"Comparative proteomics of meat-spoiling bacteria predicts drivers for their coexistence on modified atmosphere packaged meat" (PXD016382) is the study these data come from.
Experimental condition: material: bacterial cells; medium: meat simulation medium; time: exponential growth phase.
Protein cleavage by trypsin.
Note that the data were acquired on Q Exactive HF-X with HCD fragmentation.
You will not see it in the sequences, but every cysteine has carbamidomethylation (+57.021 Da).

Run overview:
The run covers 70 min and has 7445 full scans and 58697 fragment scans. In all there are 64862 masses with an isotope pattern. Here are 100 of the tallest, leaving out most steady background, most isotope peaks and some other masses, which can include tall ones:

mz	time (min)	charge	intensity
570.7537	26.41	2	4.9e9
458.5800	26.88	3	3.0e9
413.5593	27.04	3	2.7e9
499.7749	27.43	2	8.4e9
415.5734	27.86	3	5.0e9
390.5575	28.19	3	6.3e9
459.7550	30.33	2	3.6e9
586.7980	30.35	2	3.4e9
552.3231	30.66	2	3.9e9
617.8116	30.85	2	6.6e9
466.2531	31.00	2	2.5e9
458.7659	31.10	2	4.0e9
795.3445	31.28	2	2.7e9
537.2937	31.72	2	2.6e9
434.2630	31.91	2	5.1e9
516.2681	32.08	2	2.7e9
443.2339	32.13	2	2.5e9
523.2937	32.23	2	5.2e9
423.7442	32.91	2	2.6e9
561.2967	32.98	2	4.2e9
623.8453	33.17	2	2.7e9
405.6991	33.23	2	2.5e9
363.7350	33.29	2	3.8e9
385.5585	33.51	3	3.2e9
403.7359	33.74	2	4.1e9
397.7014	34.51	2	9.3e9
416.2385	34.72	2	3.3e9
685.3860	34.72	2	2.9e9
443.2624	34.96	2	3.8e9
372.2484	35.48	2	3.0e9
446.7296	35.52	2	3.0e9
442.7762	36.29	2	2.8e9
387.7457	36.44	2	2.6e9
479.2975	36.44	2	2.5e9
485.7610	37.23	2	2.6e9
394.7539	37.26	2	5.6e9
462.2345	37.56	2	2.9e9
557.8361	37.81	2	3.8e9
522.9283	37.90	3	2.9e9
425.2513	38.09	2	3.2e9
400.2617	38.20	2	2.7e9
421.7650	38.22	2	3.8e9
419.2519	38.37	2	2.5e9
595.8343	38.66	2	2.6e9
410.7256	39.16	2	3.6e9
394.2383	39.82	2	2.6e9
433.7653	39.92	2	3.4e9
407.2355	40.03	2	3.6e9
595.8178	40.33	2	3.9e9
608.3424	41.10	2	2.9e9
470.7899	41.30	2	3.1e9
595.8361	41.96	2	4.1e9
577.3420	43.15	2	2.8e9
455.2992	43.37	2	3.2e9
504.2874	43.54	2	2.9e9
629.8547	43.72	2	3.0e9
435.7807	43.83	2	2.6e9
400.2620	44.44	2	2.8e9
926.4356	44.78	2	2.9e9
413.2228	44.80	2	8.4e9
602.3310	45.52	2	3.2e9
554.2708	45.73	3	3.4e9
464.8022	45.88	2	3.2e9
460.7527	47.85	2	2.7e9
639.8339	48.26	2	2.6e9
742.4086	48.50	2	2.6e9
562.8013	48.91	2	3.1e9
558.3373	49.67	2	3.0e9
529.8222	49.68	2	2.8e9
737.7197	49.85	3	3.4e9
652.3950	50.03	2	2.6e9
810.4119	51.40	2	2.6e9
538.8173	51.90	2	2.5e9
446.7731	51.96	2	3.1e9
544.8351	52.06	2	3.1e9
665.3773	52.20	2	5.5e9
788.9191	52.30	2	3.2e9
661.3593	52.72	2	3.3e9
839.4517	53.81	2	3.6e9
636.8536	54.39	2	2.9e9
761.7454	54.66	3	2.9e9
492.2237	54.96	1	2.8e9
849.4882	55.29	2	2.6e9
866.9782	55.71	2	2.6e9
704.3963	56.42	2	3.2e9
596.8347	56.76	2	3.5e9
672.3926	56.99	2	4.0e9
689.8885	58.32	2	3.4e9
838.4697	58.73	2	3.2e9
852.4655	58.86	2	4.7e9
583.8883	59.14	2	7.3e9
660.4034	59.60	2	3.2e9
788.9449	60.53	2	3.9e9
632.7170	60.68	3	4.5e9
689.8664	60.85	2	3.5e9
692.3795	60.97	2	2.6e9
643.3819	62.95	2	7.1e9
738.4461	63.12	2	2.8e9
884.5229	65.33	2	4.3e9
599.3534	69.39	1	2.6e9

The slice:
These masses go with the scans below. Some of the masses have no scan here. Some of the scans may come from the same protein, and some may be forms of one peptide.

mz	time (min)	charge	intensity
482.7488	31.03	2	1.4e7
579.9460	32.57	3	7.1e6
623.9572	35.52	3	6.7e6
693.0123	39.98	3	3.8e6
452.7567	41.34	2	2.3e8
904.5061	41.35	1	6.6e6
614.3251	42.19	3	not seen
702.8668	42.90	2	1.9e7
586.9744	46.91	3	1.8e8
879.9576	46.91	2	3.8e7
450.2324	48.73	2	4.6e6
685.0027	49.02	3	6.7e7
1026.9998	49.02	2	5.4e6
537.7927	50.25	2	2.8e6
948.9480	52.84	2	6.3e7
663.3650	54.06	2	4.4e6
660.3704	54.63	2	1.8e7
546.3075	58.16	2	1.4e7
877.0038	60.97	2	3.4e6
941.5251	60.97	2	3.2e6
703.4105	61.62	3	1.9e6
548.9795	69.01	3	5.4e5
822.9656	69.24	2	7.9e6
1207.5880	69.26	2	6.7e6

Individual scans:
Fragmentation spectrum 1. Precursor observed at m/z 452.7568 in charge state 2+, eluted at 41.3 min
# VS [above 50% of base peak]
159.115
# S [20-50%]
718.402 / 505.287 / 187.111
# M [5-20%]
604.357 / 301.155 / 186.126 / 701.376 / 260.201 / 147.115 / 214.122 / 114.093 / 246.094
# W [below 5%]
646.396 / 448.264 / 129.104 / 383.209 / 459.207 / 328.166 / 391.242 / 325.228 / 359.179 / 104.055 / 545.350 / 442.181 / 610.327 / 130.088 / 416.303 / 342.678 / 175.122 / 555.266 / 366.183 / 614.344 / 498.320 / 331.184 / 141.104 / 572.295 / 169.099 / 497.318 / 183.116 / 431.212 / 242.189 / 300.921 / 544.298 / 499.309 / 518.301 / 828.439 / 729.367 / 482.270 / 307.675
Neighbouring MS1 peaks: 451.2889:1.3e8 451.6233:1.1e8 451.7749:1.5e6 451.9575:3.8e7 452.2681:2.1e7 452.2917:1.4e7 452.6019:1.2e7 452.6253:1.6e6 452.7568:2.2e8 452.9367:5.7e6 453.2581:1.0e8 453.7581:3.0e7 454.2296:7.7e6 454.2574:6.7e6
Peak labels:
ion	m/z
y1 +K	147.115
y2 +L	260.201
y3 +M	391.242
y4 +G	448.264
y5 +G	505.287
y6 +V	604.357
y7 +N	718.402
b2 +SV	187.111
b3 +N	301.155
y1-18	129.104
y1-17	130.088
y2-18	242.189
y7-17	701.376
b2-18	169.099
a2	159.115
internal-VN-28	186.126
internal-VN	214.122
internal-GGM	246.094
internal-NVGG	328.166
internal-GGML	359.179
imm(M)	104.055
ID: SVNVGGMLK, high
Protein: YtxH domain-containing protein (CNY62_03310, A0A1D2LPN1)

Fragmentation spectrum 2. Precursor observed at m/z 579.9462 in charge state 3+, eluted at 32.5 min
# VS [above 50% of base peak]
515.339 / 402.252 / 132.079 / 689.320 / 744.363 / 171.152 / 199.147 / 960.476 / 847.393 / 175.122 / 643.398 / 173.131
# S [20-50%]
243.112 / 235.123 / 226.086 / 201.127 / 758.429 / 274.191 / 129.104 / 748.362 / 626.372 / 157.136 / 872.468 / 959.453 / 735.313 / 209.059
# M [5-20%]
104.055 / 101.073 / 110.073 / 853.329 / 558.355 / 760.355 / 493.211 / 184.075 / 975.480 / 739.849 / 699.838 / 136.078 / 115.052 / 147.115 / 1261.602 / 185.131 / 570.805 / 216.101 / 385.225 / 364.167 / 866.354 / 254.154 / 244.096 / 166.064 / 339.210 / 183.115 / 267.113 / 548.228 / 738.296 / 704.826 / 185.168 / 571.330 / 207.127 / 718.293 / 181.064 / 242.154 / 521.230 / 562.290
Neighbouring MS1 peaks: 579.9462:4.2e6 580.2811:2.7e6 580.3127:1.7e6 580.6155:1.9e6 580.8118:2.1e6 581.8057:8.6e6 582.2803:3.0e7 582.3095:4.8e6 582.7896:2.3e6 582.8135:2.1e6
Peak labels:
ion	m/z
y1 +R	175.122
y2 +V	274.191
y3 +Q	402.252
y4 +L	515.339
y5 +Q	643.398
y6 +D	758.429
y7 +N	872.468
y10 +EEM	1261.602
y11(2+) +H	699.838
y12(2+) +P	748.362
b2 +NQ	243.112
b6	735.313
b7 +M	866.354
y3-17	385.225
y5-17	626.372
y12-17(2+)	739.849
b2-17	226.086
b6-17	718.293
internal-PHE	364.167
internal-PHEE	493.211
internal-PHEEMN	738.296
imm(Q)	101.073
imm(M)	104.055
imm(H)	110.073
ID: NQPHEEMNDQLQVR, high
Protein: Lysine--tRNA ligase (lysS, A0A291BXU3)

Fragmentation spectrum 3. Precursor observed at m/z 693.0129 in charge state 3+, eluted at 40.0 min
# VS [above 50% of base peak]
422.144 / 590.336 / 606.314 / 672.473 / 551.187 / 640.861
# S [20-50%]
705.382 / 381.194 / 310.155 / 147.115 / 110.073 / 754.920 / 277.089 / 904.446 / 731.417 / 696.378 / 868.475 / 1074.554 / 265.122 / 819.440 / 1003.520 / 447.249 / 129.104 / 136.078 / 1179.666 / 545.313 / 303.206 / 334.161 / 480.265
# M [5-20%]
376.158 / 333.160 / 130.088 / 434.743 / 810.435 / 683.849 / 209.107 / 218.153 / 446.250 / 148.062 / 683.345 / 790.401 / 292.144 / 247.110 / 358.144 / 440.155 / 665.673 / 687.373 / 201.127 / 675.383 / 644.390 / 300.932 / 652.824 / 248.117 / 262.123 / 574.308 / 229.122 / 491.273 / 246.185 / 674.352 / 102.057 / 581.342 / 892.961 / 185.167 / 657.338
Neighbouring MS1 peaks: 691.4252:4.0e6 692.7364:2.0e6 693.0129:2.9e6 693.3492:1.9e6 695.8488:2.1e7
Peak labels:
ion	m/z
y1 +K	147.115
y2 +A	218.153
y7	545.313
y9 +SV	731.417
y10 +H	868.475
y10(2+)	434.743
y13 +PTL	1179.666
y13(2+)	590.336
y14(2+) +T	640.861
y15(2+) +E	705.382
y16(2+) +V	754.920
y17(2+) +E	819.440
y18(2+) +M[Oxidation]	892.961
b3 +EYM[Oxidation]	440.155
y1-18	129.104
y1-17	130.088
y2-17	201.127
y15-18(2+)	696.378
y17-18(2+)	810.435
b3-64	376.158
b3-18	422.144
b4-18	551.187
a1	102.057
a2	265.122
internal-EV	229.122
internal-M[Oxidation]E	277.089
imm(H)	110.073
imm(Y)	136.078
ID: EYM[Oxidation]EVETPTLHSVAGGAAAK, high
Protein: Lysine--tRNA ligase (lysS, A0A291BXU3)

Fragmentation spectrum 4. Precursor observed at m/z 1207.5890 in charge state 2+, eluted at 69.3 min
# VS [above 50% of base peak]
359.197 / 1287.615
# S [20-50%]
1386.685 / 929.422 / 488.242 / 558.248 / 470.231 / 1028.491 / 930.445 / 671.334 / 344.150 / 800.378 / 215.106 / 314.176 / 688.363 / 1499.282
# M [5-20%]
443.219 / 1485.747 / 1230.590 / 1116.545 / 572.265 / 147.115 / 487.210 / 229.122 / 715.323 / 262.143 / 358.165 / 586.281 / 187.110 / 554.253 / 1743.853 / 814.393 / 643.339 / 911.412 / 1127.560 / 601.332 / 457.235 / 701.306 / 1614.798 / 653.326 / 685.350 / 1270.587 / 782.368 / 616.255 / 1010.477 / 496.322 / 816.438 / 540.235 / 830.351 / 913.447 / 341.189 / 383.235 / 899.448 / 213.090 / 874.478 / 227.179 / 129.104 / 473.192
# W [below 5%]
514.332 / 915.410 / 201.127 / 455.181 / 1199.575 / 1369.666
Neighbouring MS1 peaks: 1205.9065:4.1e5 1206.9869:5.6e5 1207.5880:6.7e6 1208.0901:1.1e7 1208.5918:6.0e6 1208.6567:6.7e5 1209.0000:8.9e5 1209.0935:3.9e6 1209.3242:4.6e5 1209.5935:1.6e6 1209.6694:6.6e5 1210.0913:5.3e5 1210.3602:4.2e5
Peak labels:
ion	m/z
y1 +K	147.115
y2 +D	262.143
y3 +P	359.197
y4 +E	488.242
y5 +I	601.332
y6 +S	688.363
y9 +WNQ	1116.545
y10 +N	1230.590
y11 +G	1287.615
y12 +V	1386.685
y13 +V	1485.747
y14 +E	1614.798
y15 +E	1743.853
b2 +DV	215.106
b3 +V	314.176
b4 +E	443.219
b5 +D	558.248
b6 +I	671.334
b7 +E	800.378
b8 +E	929.422
b9 +V	1028.491
b10 +V	1127.560
y1-18	129.104
y3-18	341.189
y4-18	470.231
y8-17	913.447
y11-17	1270.587
y12-17	1369.666
b5-18	540.235
b6-18	653.326
b7-18	782.368
b8-18	911.412
b9-18	1010.477
a2	187.110
a6	643.339
internal-SI	201.127
internal-PD	213.090
internal-VE	229.122
internal-VED	344.150
internal-EDI	358.165
internal-VEDI	457.235
internal-EDIE	487.210
ID: DVVEDIEEVVGNWNQSIEPDK, high
Protein: YtxH domain-containing protein (CNY62_03310, A0A1D2LPN1)

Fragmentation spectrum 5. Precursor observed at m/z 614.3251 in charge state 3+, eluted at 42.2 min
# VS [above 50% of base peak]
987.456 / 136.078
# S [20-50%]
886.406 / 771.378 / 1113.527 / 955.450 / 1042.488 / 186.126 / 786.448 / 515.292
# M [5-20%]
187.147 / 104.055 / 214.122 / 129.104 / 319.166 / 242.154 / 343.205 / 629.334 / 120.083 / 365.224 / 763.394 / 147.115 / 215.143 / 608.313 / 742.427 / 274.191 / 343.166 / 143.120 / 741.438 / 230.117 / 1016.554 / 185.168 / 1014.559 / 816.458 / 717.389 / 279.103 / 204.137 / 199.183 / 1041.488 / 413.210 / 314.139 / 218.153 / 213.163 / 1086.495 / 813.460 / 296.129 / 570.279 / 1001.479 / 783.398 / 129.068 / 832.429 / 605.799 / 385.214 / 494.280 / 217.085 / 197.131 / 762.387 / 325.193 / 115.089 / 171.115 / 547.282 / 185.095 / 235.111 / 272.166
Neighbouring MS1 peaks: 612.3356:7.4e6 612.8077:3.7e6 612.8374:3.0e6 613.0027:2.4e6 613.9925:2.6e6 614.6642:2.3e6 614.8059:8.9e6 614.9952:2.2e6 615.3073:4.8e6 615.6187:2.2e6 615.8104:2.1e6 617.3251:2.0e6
Peak labels: none
ID: unidentified

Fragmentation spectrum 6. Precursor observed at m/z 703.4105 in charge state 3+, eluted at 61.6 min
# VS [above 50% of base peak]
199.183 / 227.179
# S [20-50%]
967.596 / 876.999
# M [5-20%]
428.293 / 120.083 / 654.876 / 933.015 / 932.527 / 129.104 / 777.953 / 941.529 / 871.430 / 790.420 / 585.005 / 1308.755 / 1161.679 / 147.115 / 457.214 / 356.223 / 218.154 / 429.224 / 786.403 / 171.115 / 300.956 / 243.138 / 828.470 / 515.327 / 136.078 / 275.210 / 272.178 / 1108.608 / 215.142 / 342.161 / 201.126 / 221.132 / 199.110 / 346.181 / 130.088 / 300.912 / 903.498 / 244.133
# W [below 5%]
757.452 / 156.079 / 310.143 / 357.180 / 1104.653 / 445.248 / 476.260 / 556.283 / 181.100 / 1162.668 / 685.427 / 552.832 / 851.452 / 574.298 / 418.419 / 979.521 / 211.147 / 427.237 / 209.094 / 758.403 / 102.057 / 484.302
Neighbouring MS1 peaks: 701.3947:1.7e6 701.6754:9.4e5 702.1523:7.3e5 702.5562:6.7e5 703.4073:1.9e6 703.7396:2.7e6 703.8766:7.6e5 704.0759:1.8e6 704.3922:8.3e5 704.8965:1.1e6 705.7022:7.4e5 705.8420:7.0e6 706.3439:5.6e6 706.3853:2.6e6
Peak labels:
ion	m/z
y1 +K	147.115
y2 +A	218.154
y4 +PL	428.293
y5 +S	515.327
y7 +EI	757.452
y9 +PL	967.596
y9(2+)	484.302
y10 +H	1104.653
y10(2+)	552.832
y11 +G	1161.679
y12 +F	1308.755
y12(2+)	654.876
y14(2+) +FV	777.953
y15(2+) +T	828.470
y16(2+) +P	876.999
y16(3+)	585.005
y17(2+) +E	941.529
b2 +LI	227.179
b3 +E	356.223
y1-18	129.104
y1-17	130.088
y2-17	201.126
y17-17(2+)	933.015
a2	199.183
internal-PT-28	171.115
internal-PT-18	181.100
internal-PT	199.110
internal-PL	211.147
internal-IE-28	215.142
internal-IE	243.138
internal-FGH	342.161
internal-PTF	346.181
internal-PTFV	445.248
imm(E)	102.057
imm(F)	120.083
ID: LIEPTFVFGHPLEISPLAK, high
Protein: Lysine--tRNA ligase (lysS, A0A291BXU3)

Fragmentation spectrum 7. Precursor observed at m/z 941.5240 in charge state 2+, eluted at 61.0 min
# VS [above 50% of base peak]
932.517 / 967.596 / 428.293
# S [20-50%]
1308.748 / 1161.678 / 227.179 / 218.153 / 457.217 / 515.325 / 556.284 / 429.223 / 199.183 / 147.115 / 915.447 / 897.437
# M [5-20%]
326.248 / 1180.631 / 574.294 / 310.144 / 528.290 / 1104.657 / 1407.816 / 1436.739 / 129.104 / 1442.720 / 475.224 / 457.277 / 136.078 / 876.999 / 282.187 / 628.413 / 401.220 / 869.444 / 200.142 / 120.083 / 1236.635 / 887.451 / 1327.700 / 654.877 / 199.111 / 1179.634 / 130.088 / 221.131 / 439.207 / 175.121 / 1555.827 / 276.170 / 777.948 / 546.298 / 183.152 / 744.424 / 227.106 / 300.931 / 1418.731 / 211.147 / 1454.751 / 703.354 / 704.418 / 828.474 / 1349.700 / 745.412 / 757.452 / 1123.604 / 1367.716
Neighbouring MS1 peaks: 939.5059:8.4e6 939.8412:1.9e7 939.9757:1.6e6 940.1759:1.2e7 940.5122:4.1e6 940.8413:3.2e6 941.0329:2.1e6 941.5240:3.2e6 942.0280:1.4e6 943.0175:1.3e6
Against scan 6, this peptide measures about 226.18 Da lighter. Shared peaks include that scan's y9, y10, y11, y12, y12(2+), y14(2+), y15(2+) and y16(2+).
Peak labels:
ion	m/z
y1 +K	147.115
y2 +A	218.153
y4 +PL	428.293
y5 +S	515.325
y6 +I	628.413
y7 +E	757.452
y9 +PL	967.596
y10 +H	1104.657
y11 +G	1161.678
y12 +F	1308.748
y12(2+)	654.877
y13 +V	1407.816
y13(2+)	704.418
y14(2+) +F	777.948
y15(2+) +T	828.474
y16(2+) +P	876.999
b2 +EP	227.106
b4 +TF	475.224
b5 +V	574.294
b8 +FGH	915.447
b12	1367.716
b13 +S	1454.751
y1-18	129.104
y1-17	130.088
y2-18	200.142
b3-18	310.144
b4-18	457.217
b5-18	556.284
b6-18	703.354
b8-18	897.437
b12-18	1349.700
b13-18	1436.739
a2	199.111
a5	546.298
a8	887.451
precursor-18(2+)	932.517
internal-PL-28	183.152
internal-PL	211.147
internal-PLA	282.187
imm(F)	120.083
ID: EPTFVFGHPLEISPLAK, high
Protein: Lysine--tRNA ligase (lysS, A0A291BXU3)

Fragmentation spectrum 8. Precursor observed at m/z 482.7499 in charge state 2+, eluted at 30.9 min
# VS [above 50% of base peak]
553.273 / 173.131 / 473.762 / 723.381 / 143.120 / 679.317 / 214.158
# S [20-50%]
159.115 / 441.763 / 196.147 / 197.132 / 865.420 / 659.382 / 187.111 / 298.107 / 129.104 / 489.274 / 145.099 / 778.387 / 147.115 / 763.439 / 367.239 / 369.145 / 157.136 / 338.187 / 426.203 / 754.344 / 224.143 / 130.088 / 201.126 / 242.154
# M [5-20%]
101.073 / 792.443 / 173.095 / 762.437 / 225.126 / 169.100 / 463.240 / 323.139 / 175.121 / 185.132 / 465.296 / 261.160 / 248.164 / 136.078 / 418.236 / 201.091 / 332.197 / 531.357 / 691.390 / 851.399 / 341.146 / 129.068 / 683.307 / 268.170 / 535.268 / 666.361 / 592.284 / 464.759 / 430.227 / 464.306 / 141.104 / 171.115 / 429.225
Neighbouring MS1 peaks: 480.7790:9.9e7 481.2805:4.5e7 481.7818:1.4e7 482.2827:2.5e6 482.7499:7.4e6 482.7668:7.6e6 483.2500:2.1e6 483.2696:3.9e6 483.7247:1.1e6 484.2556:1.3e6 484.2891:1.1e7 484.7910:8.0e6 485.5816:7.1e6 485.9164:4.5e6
Peak labels:
ion	m/z
y1 +K	147.115
y2 +N	261.160
y3 +A	332.197
y4 +M	463.240
y5 +E	592.284
y6 +S	679.317
y7 +V	778.387
y8 +S	865.420
b2 +VS	187.111
y1-18	129.104
y1-17	130.088
b2-18	169.100
b3-18	268.170
a2	159.115
ID: VSVSEMANK, high
Protein: Hydroxyethylthiazole kinase (thiM, A0A2X0QLP2)

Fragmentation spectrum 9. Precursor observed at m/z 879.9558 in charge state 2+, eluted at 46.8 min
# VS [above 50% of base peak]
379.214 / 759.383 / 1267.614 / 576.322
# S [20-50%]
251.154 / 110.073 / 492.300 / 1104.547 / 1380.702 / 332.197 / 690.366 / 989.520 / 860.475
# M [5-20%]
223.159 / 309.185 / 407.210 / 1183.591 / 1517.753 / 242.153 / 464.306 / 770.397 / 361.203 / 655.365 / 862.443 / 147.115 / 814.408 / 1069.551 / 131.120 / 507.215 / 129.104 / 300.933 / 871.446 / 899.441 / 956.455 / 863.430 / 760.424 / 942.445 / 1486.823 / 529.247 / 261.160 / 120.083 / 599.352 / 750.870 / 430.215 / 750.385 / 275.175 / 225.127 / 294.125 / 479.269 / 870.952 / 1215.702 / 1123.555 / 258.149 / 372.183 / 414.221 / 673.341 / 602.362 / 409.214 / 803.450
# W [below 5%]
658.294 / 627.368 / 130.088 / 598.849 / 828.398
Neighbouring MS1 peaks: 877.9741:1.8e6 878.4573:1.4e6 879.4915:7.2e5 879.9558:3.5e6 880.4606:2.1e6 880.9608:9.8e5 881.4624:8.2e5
Peak labels:
ion	m/z
y1 +K	147.115
y2 +Q	275.175
y3 +G	332.197
y4 +F	479.269
y5 +P	576.322
y6 +N	690.366
y7 +I	803.450
y8 +G	860.475
y9 +E	989.520
y10 +D	1104.547
y11 +Y	1267.614
y12 +L	1380.702
y13 +H	1517.753
y13(2+)	759.383
b2 +LQ	242.153
b3 +H	379.214
b4 +L	492.300
b5 +Y	655.365
b6 +D	770.397
b7 +E	899.441
b8 +G	956.455
b9 +I	1069.551
b10 +N	1183.591
y1-18	129.104
y1-17	130.088
y2-17	258.149
y6-17	673.341
y13-18(2+)	750.385
y13-17(2+)	750.870
y14-18(2+)	814.408
b2-17	225.127
b3-18	361.203
a4	464.306
a5	627.368
precursor-18(2+)	870.952
precursor-17(2+)	871.446
internal-HL-28	223.159
internal-HL	251.154
internal-HLY	414.221
internal-PFGQ	430.215
internal-HLYD	529.247
imm(H)	110.073
imm(F)	120.083
ID: LQHLYDEGINPFGQK, high
Protein: Lysine--tRNA ligase (lysS, A0A291BXU3)

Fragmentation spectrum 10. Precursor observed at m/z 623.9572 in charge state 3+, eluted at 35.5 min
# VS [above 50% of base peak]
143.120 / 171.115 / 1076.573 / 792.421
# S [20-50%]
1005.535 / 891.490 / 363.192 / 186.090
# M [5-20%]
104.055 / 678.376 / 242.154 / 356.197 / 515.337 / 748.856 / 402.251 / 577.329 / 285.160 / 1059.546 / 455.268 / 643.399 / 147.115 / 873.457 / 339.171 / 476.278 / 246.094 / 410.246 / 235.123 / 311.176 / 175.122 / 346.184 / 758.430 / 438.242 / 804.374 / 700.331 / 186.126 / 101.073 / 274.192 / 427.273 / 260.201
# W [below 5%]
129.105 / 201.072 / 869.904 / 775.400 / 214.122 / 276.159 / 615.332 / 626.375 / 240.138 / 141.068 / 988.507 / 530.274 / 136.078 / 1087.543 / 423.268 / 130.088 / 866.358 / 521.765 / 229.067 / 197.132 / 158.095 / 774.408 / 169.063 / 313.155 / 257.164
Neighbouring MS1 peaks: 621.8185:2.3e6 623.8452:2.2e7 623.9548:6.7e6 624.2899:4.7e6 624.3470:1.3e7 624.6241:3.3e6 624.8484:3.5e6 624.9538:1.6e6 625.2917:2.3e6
Relative to scan 2, this peptide measures about 132.03 Da heavier. Shared peaks include scan 2's y1, y2, y3, y4, y5 and y6.
Peak labels:
ion	m/z
y1 +R	175.122
y2 +V	274.192
y3 +Q	402.251
y4 +L	515.337
y5 +Q	643.399
y6 +D	758.430
y7 +N[Deamidated]	873.457
y11(2+)	700.331
y12(2+) +P	748.856
y14(2+) +NQ	869.904
b2 +MN	246.094
b7	866.358
y1-17	158.095
y2-17	257.164
y5-17	626.375
y13-17(2+)	804.374
b2-17	229.067
imm(Q)	101.073
imm(M)	104.055
ID: MNQPHEEMN[Deamidated]DQLQVR, high
Protein: Lysine--tRNA ligase (lysS, A0A291BXU3)

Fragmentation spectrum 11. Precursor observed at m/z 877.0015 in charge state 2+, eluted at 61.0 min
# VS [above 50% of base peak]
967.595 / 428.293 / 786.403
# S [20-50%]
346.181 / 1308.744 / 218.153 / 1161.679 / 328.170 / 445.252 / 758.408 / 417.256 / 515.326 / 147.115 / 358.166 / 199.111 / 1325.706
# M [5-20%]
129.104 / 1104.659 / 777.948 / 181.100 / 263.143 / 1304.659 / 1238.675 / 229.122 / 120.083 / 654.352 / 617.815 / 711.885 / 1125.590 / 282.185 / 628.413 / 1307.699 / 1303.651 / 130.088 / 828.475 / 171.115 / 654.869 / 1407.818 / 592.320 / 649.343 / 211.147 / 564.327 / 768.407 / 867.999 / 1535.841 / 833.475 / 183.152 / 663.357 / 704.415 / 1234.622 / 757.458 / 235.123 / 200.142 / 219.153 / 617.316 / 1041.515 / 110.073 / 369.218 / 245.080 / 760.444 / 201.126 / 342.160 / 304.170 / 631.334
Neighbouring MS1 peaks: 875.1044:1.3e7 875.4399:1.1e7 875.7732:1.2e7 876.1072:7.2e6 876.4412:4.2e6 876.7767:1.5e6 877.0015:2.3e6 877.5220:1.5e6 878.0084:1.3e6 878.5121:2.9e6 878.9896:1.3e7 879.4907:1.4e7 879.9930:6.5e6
Against scan 7, this peptide measures about 129.05 Da lighter. The two peak together, so the shorter may have broken off the longer in the ion source. The peaks in common include scan 7's y9, y10, y11, y12, y13, y13(2+), y14(2+) and y15(2+). Moved by the same mass: scan 7's b4 to 346.181 (b3 here), b5 to 445.252 (b4 here), b8 to 786.403 (b7 here), b12 to 1238.675 (b11 here), b13 to 1325.706 (b12 here).
Peak labels:
ion	m/z
y1 +K	147.115
y2 +A	218.153
y4 +PL	428.293
y5 +S	515.326
y6 +I	628.413
y7 +E	757.458
y9 +PL	967.595
y10 +H	1104.659
y11 +G	1161.679
y12 +F	1308.744
y13 +V	1407.818
y13(2+)	704.415
y14(2+) +F	777.948
y15(2+) +T	828.475
b2 +PT	199.111
b3 +F	346.181
b4 +V	445.252
b5 +F	592.320
b6 +G	649.343
b7 +H	786.403
b10 +PLE	1125.590
b11 +I	1238.675
b12 +S	1325.706
b12(2+)	663.357
b13(2+) +P	711.885
b14 +L	1535.841
y1-18	129.104
y1-17	130.088
y2-18	200.142
y2-17	201.126
b2-18	181.100
b3-18	328.170
b6-18	631.334
b12-18	1307.699
b12-18(2+)	654.352
a2	171.115
a4	417.256
a5	564.327
a7	758.408
precursor-18(2+)	867.999
internal-PL-28	183.152
internal-PL	211.147
internal-HP	235.123
internal-PLA	282.185
internal-VFG	304.170
internal-FGH	342.160
internal-SPLA	369.218
imm(H)	110.073
imm(F)	120.083
ID: PTFVFGHPLEISPLAK, high
Protein: Lysine--tRNA ligase (lysS, A0A291BXU3)

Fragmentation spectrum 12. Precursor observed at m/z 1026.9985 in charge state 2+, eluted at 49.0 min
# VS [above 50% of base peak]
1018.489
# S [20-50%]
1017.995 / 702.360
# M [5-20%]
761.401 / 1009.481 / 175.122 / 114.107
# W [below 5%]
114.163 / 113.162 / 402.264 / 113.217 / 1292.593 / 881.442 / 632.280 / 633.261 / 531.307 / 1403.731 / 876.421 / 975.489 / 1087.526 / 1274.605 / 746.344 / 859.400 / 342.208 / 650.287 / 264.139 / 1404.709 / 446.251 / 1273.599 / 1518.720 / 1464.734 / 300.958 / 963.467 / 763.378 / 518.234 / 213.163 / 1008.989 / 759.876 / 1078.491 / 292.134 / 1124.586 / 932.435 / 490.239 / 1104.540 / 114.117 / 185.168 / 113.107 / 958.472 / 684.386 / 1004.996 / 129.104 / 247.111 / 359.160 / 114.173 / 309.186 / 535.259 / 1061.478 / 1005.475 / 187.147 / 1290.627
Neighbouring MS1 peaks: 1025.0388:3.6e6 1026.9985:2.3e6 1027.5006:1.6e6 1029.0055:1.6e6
Peak labels:
ion	m/z
y1 +R	175.122
y3 +AR	402.264
y4 +E	531.307
y6 +TE	761.401
y7 +D	876.421
y8 +V	975.489
y9 +E	1104.540
y10 +W	1290.627
y11 +L	1403.731
y11(2+)	702.360
y12 +D	1518.720
y12(2+)	759.876
y15(2+) +SGV	881.442
b2 +QY	292.134
b5 +SGV	535.259
b6 +D	650.287
b7 +L	763.378
b9 +WE	1078.491
b11 +VD	1292.593
y7-17	859.400
y8-17	958.472
y9-17	1087.526
y10-17	1273.599
b5-17	518.234
b6-18	632.280
b6-17	633.261
b7-17	746.344
b8-17	932.435
b9-17	1061.478
b11-18	1274.605
a2	264.139
precursor-18(2+)	1017.995
precursor-17(2+)	1018.489
internal-SGVD	359.160
ID: QYSGVDLWEVDTEEARR, high
Protein: Lysine--tRNA ligase (lysS, A0A291BXU3)

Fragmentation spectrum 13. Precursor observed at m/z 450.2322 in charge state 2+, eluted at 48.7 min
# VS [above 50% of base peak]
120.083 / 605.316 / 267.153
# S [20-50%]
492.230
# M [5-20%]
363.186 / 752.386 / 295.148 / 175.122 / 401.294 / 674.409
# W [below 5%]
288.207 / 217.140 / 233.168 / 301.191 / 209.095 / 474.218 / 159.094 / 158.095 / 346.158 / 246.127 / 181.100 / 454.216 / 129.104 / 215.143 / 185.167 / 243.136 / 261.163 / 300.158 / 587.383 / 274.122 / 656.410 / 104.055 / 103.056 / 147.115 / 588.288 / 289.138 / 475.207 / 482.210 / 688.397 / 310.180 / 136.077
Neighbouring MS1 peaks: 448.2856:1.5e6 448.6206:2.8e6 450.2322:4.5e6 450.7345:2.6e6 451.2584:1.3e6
Peak labels:
ion	m/z
y1 +R	175.122
y3 +GM	363.186
y4 +E	492.230
y5 +I	605.316
y6 +F	752.386
b2 +FF	295.148
y1-17	158.095
y2-17	289.138
y3-17	346.158
y4-18	474.218
y4-17	475.207
y5-17	588.288
a2	267.153
internal-IE-28	215.143
internal-FI-28	233.168
internal-IE	243.136
internal-FI	261.163
internal-IEG	300.158
imm(M)	104.055
imm(F)	120.083
ID: FFIEGMR, high
Protein: Phosphatidylglycerol--prolipoprotein diacylglyceryl transferase (lgt, A0A2X0QNQ8)

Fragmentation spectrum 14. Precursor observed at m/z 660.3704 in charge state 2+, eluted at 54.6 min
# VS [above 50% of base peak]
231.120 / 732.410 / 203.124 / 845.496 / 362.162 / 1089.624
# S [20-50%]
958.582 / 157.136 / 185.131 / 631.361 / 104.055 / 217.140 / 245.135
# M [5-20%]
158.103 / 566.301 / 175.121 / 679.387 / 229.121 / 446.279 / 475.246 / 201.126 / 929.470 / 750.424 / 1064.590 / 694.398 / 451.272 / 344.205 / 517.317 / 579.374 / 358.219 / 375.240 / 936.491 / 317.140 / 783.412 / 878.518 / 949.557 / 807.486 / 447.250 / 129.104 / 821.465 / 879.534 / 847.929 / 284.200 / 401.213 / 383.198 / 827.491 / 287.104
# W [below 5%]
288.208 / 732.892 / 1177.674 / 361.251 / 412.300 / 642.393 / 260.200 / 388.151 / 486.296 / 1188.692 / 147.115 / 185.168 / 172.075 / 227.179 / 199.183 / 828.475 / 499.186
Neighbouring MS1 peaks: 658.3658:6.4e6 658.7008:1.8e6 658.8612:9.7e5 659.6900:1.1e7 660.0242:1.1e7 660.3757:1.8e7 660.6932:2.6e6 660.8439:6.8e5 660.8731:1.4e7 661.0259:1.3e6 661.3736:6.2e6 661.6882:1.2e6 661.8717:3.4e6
Peak labels:
ion	m/z
y1 +R	175.121
y2 +I	288.208
y3 +S	375.240
y4 +A	446.279
y5 +A	517.317
y6 +N	631.361
y7 +T	732.410
y8 +L	845.496
y9 +L	958.582
y10 +M	1089.624
y11 +V	1188.692
b2 +MV	231.120
b3 +M	362.162
b4 +L	475.246
y8-18	827.491
y8-17	828.475
a2	203.124
a4	447.250
internal-LL-28	199.183
internal-SI	201.126
internal-ML-28	217.140
internal-LL	227.179
internal-ML	245.135
internal-VML	344.205
internal-MLL	358.219
imm(M)	104.055
ID: MVMLLTNAASIR, high
Protein: Lysine--tRNA ligase (lysS, A0A291BXU3)

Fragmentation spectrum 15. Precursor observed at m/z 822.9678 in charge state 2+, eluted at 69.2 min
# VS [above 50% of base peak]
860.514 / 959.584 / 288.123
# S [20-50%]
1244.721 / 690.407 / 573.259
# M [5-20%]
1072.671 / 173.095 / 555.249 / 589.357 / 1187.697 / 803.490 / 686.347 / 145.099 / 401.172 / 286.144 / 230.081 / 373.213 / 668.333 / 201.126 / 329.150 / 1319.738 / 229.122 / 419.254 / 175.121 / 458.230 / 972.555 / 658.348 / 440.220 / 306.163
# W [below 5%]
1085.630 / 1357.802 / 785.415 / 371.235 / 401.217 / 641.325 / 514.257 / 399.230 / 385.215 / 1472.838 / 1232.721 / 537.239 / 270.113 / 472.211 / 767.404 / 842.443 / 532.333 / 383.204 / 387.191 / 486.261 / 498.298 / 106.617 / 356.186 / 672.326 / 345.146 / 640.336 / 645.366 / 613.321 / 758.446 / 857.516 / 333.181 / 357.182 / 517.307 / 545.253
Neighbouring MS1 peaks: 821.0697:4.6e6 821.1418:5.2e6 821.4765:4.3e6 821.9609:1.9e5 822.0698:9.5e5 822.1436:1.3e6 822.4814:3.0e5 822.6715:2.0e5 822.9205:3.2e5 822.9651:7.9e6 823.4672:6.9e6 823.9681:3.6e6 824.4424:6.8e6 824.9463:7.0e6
Peak labels:
ion	m/z
y1 +R	175.121
y2 +M	306.163
y3 +L	419.254
y4 +L	532.333
y5 +G	589.357
y6 +T	690.407
y7 +I	803.490
y8 +G	860.514
y9 +V	959.584
y10 +I	1072.671
y11 +D	1187.697
y12 +G	1244.721
y13 +L	1357.802
y14 +D	1472.838
b2 +TA	173.095
b3 +D	288.123
b5 +LG	458.230
b6 +D	573.259
b7 +I	686.347
b8 +V	785.415
b9 +G	842.443
b3-18	270.113
b5-18	440.220
b6-18	555.249
b7-18	668.333
b8-18	767.404
a2	145.099
a7	658.348
internal-DL-28	201.126
internal-DL	229.122
internal-DLG	286.144
internal-ADLG	357.182
internal-VGIT	371.235
internal-GDIV	385.215
internal-LGDI	399.230
internal-DLGD	401.172
ID: TADLGDIVGITGLLMR, high
Protein: Lysine--tRNA ligase (lysS, A0A291BXU3)

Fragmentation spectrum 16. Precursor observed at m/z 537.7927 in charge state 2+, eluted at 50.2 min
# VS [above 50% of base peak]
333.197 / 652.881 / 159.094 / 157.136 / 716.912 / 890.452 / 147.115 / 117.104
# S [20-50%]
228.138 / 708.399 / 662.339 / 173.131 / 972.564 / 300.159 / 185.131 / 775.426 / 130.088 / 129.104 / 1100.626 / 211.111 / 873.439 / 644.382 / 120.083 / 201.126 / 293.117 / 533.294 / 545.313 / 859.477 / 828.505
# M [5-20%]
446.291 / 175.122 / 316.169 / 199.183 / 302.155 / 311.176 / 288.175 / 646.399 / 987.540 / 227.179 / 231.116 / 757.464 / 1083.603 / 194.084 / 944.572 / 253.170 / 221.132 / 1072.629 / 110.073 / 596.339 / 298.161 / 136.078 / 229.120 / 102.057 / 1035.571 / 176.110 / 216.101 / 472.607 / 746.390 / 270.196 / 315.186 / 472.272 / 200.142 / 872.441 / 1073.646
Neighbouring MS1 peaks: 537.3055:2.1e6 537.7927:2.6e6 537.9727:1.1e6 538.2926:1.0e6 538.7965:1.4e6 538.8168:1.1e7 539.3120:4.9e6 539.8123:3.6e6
Peak labels:
ion	m/z
y1 +R	175.122
y4 +MNL	533.294
y5 +E	662.339
y6 +I	775.426
y7 +D	890.452
b2 +AL	185.131
b3 +D	300.159
y2-18	270.196
y7-18	872.441
a2	157.136
imm(E)	102.057
ID: ALDIEMNLR, high
Protein: Lysine--tRNA ligase (lysS, A0A291BXU3)

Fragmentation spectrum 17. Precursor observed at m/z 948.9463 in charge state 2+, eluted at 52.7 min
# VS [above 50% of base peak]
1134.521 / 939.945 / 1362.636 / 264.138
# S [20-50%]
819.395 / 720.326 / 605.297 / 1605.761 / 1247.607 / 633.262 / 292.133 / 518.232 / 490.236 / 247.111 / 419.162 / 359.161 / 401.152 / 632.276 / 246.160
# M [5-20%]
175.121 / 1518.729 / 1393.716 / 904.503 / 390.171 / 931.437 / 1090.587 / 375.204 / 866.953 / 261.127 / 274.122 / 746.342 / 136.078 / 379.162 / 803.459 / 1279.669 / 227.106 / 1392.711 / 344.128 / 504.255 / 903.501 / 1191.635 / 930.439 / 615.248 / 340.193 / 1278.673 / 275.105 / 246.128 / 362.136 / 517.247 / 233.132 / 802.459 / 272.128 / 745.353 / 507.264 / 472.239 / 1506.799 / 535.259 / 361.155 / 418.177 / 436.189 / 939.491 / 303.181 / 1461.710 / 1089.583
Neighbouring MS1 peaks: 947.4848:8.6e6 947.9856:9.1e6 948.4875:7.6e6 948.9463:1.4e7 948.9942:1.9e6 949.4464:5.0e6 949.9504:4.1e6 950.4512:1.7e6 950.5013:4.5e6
Against scan 12, this peptide measures about 156.10 Da lighter. Shared peaks include scan 12's b2, b5 and y1. Moved by the same mass: scan 12's y3 to 246.160 (y2 here), y4 to 375.204 (y3 here), y6 to 605.297 (y5 here), y7 to 720.326 (y6 here), y8 to 819.395 (y7 here).
Peak labels:
ion	m/z
y1 +R	175.121
y2 +A	246.160
y3 +E	375.204
y5 +TE	605.297
y6 +D	720.326
y7 +V	819.395
y9 +WE	1134.521
y10 +L	1247.607
y11 +D	1362.636
y12 +V	1461.710
y13 +G	1518.729
y14 +S	1605.761
b2 +QY	292.133
b3 +S	379.162
b4 +G	436.189
b5 +V	535.259
b2-18	274.122
b2-17	275.105
b3-18	361.155
b3-17	362.136
b4-18	418.177
b4-17	419.162
b5-18	517.247
b5-17	518.232
b6-18	632.276
b6-17	633.262
b7-17	746.342
b8-18	931.437
a2	264.138
a5	507.264
precursor-18(2+)	939.945
internal-GVD	272.128
internal-SGVD	359.161
imm(Y)	136.078
ID: QYSGVDLWEVDTEEAR, high
Protein: Lysine--tRNA ligase (lysS, A0A291BXU3)

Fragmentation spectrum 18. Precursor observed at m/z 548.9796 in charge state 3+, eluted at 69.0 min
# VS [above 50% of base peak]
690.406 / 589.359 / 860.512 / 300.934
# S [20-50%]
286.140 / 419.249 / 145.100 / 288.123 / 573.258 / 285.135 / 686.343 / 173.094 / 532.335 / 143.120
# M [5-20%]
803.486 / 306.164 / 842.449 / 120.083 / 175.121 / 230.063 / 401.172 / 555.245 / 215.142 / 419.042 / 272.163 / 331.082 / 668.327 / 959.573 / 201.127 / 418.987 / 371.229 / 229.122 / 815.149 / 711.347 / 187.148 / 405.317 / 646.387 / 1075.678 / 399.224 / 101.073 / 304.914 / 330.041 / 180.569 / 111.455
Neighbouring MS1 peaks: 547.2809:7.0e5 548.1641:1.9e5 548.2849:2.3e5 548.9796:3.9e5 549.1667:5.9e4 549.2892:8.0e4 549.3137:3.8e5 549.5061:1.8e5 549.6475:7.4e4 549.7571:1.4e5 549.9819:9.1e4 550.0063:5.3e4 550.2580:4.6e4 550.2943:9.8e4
Same neutral mass as scan 15, at another charge and at about the same time. Shared peaks include scan 15's y1, y2, y3, y4, y5, y6, y7 and y8.
Peak labels:
ion	m/z
y1 +R	175.121
y2 +M	306.164
y3 +L	419.249
y4 +L	532.335
y5 +G	589.359
y6 +T	690.406
y7 +I	803.486
y8 +G	860.512
b2 +TA	173.094
b3 +D	288.123
b6 +LGD	573.258
b7 +I	686.343
b6-18	555.245
b7-18	668.327
a2	145.100
internal-IT-28	187.148
internal-DL-28	201.127
internal-IT	215.142
internal-DL	229.122
internal-GIT	272.163
internal-DLGD	401.172
ID: TADLGDIVGITGLLMR, high
Protein: Lysine--tRNA ligase (lysS, A0A291BXU3)

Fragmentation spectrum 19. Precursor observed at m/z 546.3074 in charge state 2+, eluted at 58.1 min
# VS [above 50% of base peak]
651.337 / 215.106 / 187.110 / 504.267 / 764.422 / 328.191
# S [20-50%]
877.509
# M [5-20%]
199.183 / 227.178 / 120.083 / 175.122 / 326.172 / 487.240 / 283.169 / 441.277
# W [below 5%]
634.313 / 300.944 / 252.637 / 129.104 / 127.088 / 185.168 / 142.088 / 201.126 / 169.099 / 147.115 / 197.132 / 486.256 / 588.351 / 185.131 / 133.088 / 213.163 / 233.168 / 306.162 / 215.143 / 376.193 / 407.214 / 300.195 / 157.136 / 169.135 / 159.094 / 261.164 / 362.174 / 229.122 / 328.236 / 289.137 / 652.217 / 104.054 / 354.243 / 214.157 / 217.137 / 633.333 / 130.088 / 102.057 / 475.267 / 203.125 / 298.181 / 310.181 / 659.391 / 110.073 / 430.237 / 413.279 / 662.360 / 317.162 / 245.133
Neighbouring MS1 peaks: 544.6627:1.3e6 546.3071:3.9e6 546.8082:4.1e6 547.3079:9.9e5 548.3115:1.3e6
Peak labels:
ion	m/z
y1 +R	175.122
y2 +M	306.162
y3 +T	407.214
y4 +P	504.267
y4(2+)	252.637
y5 +F	651.337
y5(2+)	326.172
y6 +L	764.422
y7 +L	877.509
b2 +DV	215.106
b3 +L	328.191
b4 +L	441.277
b5 +F	588.351
y2-17	289.137
y4-18	486.256
y4-17	487.240
y5-18	633.333
y5-17	634.313
b3-18	310.181
a2	187.110
a3	300.195
a4	413.279
internal-VL-28	185.168
internal-LL-28	199.183
internal-VL	213.163
internal-FP-28	217.137
internal-LL	227.178
internal-LF-28	233.168
internal-FP	245.133
internal-LF	261.164
imm(M)	104.054
imm(F)	120.083
ID: DVLLFPTMR, high
Protein: Lysine--tRNA ligase (lysS, A0A291BXU3)

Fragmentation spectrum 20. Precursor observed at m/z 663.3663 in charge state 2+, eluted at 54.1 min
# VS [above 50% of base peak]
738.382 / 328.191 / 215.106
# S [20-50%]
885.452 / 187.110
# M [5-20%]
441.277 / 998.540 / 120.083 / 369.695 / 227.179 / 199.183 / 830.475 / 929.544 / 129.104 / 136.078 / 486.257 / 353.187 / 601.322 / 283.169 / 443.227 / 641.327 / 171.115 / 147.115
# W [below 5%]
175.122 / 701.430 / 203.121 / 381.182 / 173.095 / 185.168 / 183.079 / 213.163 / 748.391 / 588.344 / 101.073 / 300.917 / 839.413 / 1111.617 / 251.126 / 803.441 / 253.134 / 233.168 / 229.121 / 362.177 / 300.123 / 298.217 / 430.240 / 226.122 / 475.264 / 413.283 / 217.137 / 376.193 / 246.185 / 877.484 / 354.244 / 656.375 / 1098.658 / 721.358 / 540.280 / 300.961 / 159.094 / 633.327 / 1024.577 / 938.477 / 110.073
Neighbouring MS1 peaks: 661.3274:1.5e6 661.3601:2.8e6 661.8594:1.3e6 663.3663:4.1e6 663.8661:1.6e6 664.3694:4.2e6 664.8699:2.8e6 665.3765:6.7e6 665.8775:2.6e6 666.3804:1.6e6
Relative to scan 19, the neutral mass is about 234.12 Da heavier. The peaks in common include that scan's b2, b3, b4 and b5. Moved by the same mass, divided by the ion's charge: scan 19's y2 to 540.280 (y4 here), y3 to 641.327 (y5 here), y4 to 738.382 (y6 here), y4(2+) to 369.695 (y6(2+) here), y5 to 885.452 (y7 here).
Peak labels:
ion	m/z
y2 +PH	253.134
y4 +MR	540.280
y5 +T	641.327
y6 +P	738.382
y6(2+)	369.695
y7 +F	885.452
y7(2+)	443.227
y8 +L	998.540
y9 +L	1111.617
b2 +DV	215.106
b3 +L	328.191
b4 +L	441.277
b5 +F	588.344
y6-17	721.358
a2	187.110
a4	413.283
internal-VL-28	185.168
internal-LL-28	199.183
internal-VL	213.163
internal-LL	227.179
internal-PTMR	486.257
imm(H)	110.073
imm(F)	120.083
ID: DVLLFPTMRPH, high
Protein: Lysine--tRNA ligase (lysS, A0A291BXU3)

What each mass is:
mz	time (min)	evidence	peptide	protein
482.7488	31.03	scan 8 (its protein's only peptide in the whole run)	VSVSEMANK	thiM (rests on one peptide)
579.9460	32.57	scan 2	NQPHEEMNDQLQVR	lysS
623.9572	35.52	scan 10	MNQPHEEMN[Deamidated]DQLQVR	lysS
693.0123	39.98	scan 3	EYM[Oxidation]EVETPTLHSVAGGAAAK	lysS
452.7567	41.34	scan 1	SVNVGGMLK	YtxH domain-containing protein (A0A1D2LPN1)
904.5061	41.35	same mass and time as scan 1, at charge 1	SVNVGGMLK	YtxH domain-containing protein (A0A1D2LPN1)
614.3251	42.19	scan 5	unlabelled	-
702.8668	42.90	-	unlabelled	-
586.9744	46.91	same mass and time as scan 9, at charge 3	LQHLYDEGINPFGQK	lysS
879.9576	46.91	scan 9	LQHLYDEGINPFGQK	lysS
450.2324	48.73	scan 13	FFIEGMR	lgt
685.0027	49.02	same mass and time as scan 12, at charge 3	QYSGVDLWEVDTEEARR	lysS
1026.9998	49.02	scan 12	QYSGVDLWEVDTEEARR	lysS
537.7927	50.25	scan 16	ALDIEMNLR	lysS
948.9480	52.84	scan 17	QYSGVDLWEVDTEEAR	lysS
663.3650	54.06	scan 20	DVLLFPTMRPH	lysS
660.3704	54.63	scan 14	MVMLLTNAASIR	lysS
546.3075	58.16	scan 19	DVLLFPTMR	lysS
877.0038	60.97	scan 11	PTFVFGHPLEISPLAK	lysS
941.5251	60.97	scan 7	EPTFVFGHPLEISPLAK	lysS
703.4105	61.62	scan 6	LIEPTFVFGHPLEISPLAK	lysS
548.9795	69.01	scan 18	TADLGDIVGITGLLMR	lysS
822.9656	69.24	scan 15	TADLGDIVGITGLLMR	lysS
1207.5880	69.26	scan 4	DVVEDIEEVVGNWNQSIEPDK	YtxH domain-containing protein (A0A1D2LPN1)

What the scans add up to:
- Scans 1 and 4: 2 peptides of YtxH domain-containing protein (CNY62_03310, A0A1D2LPN1). These scans cover residues 40-48 and 74-94 of its 117 residues.
- Scans 2, 3, 6, 7, 9, 10, 11, 12, 14, 15, 16, 17, 18, 19 and 20: 14 peptides of Lysine--tRNA ligase (lysS, A0A291BXU3). These scans cover residues 10-24, 28-42, 117-132, 204-223, 231-239, 337-353, 384-402 and 482-504 of its 506 residues.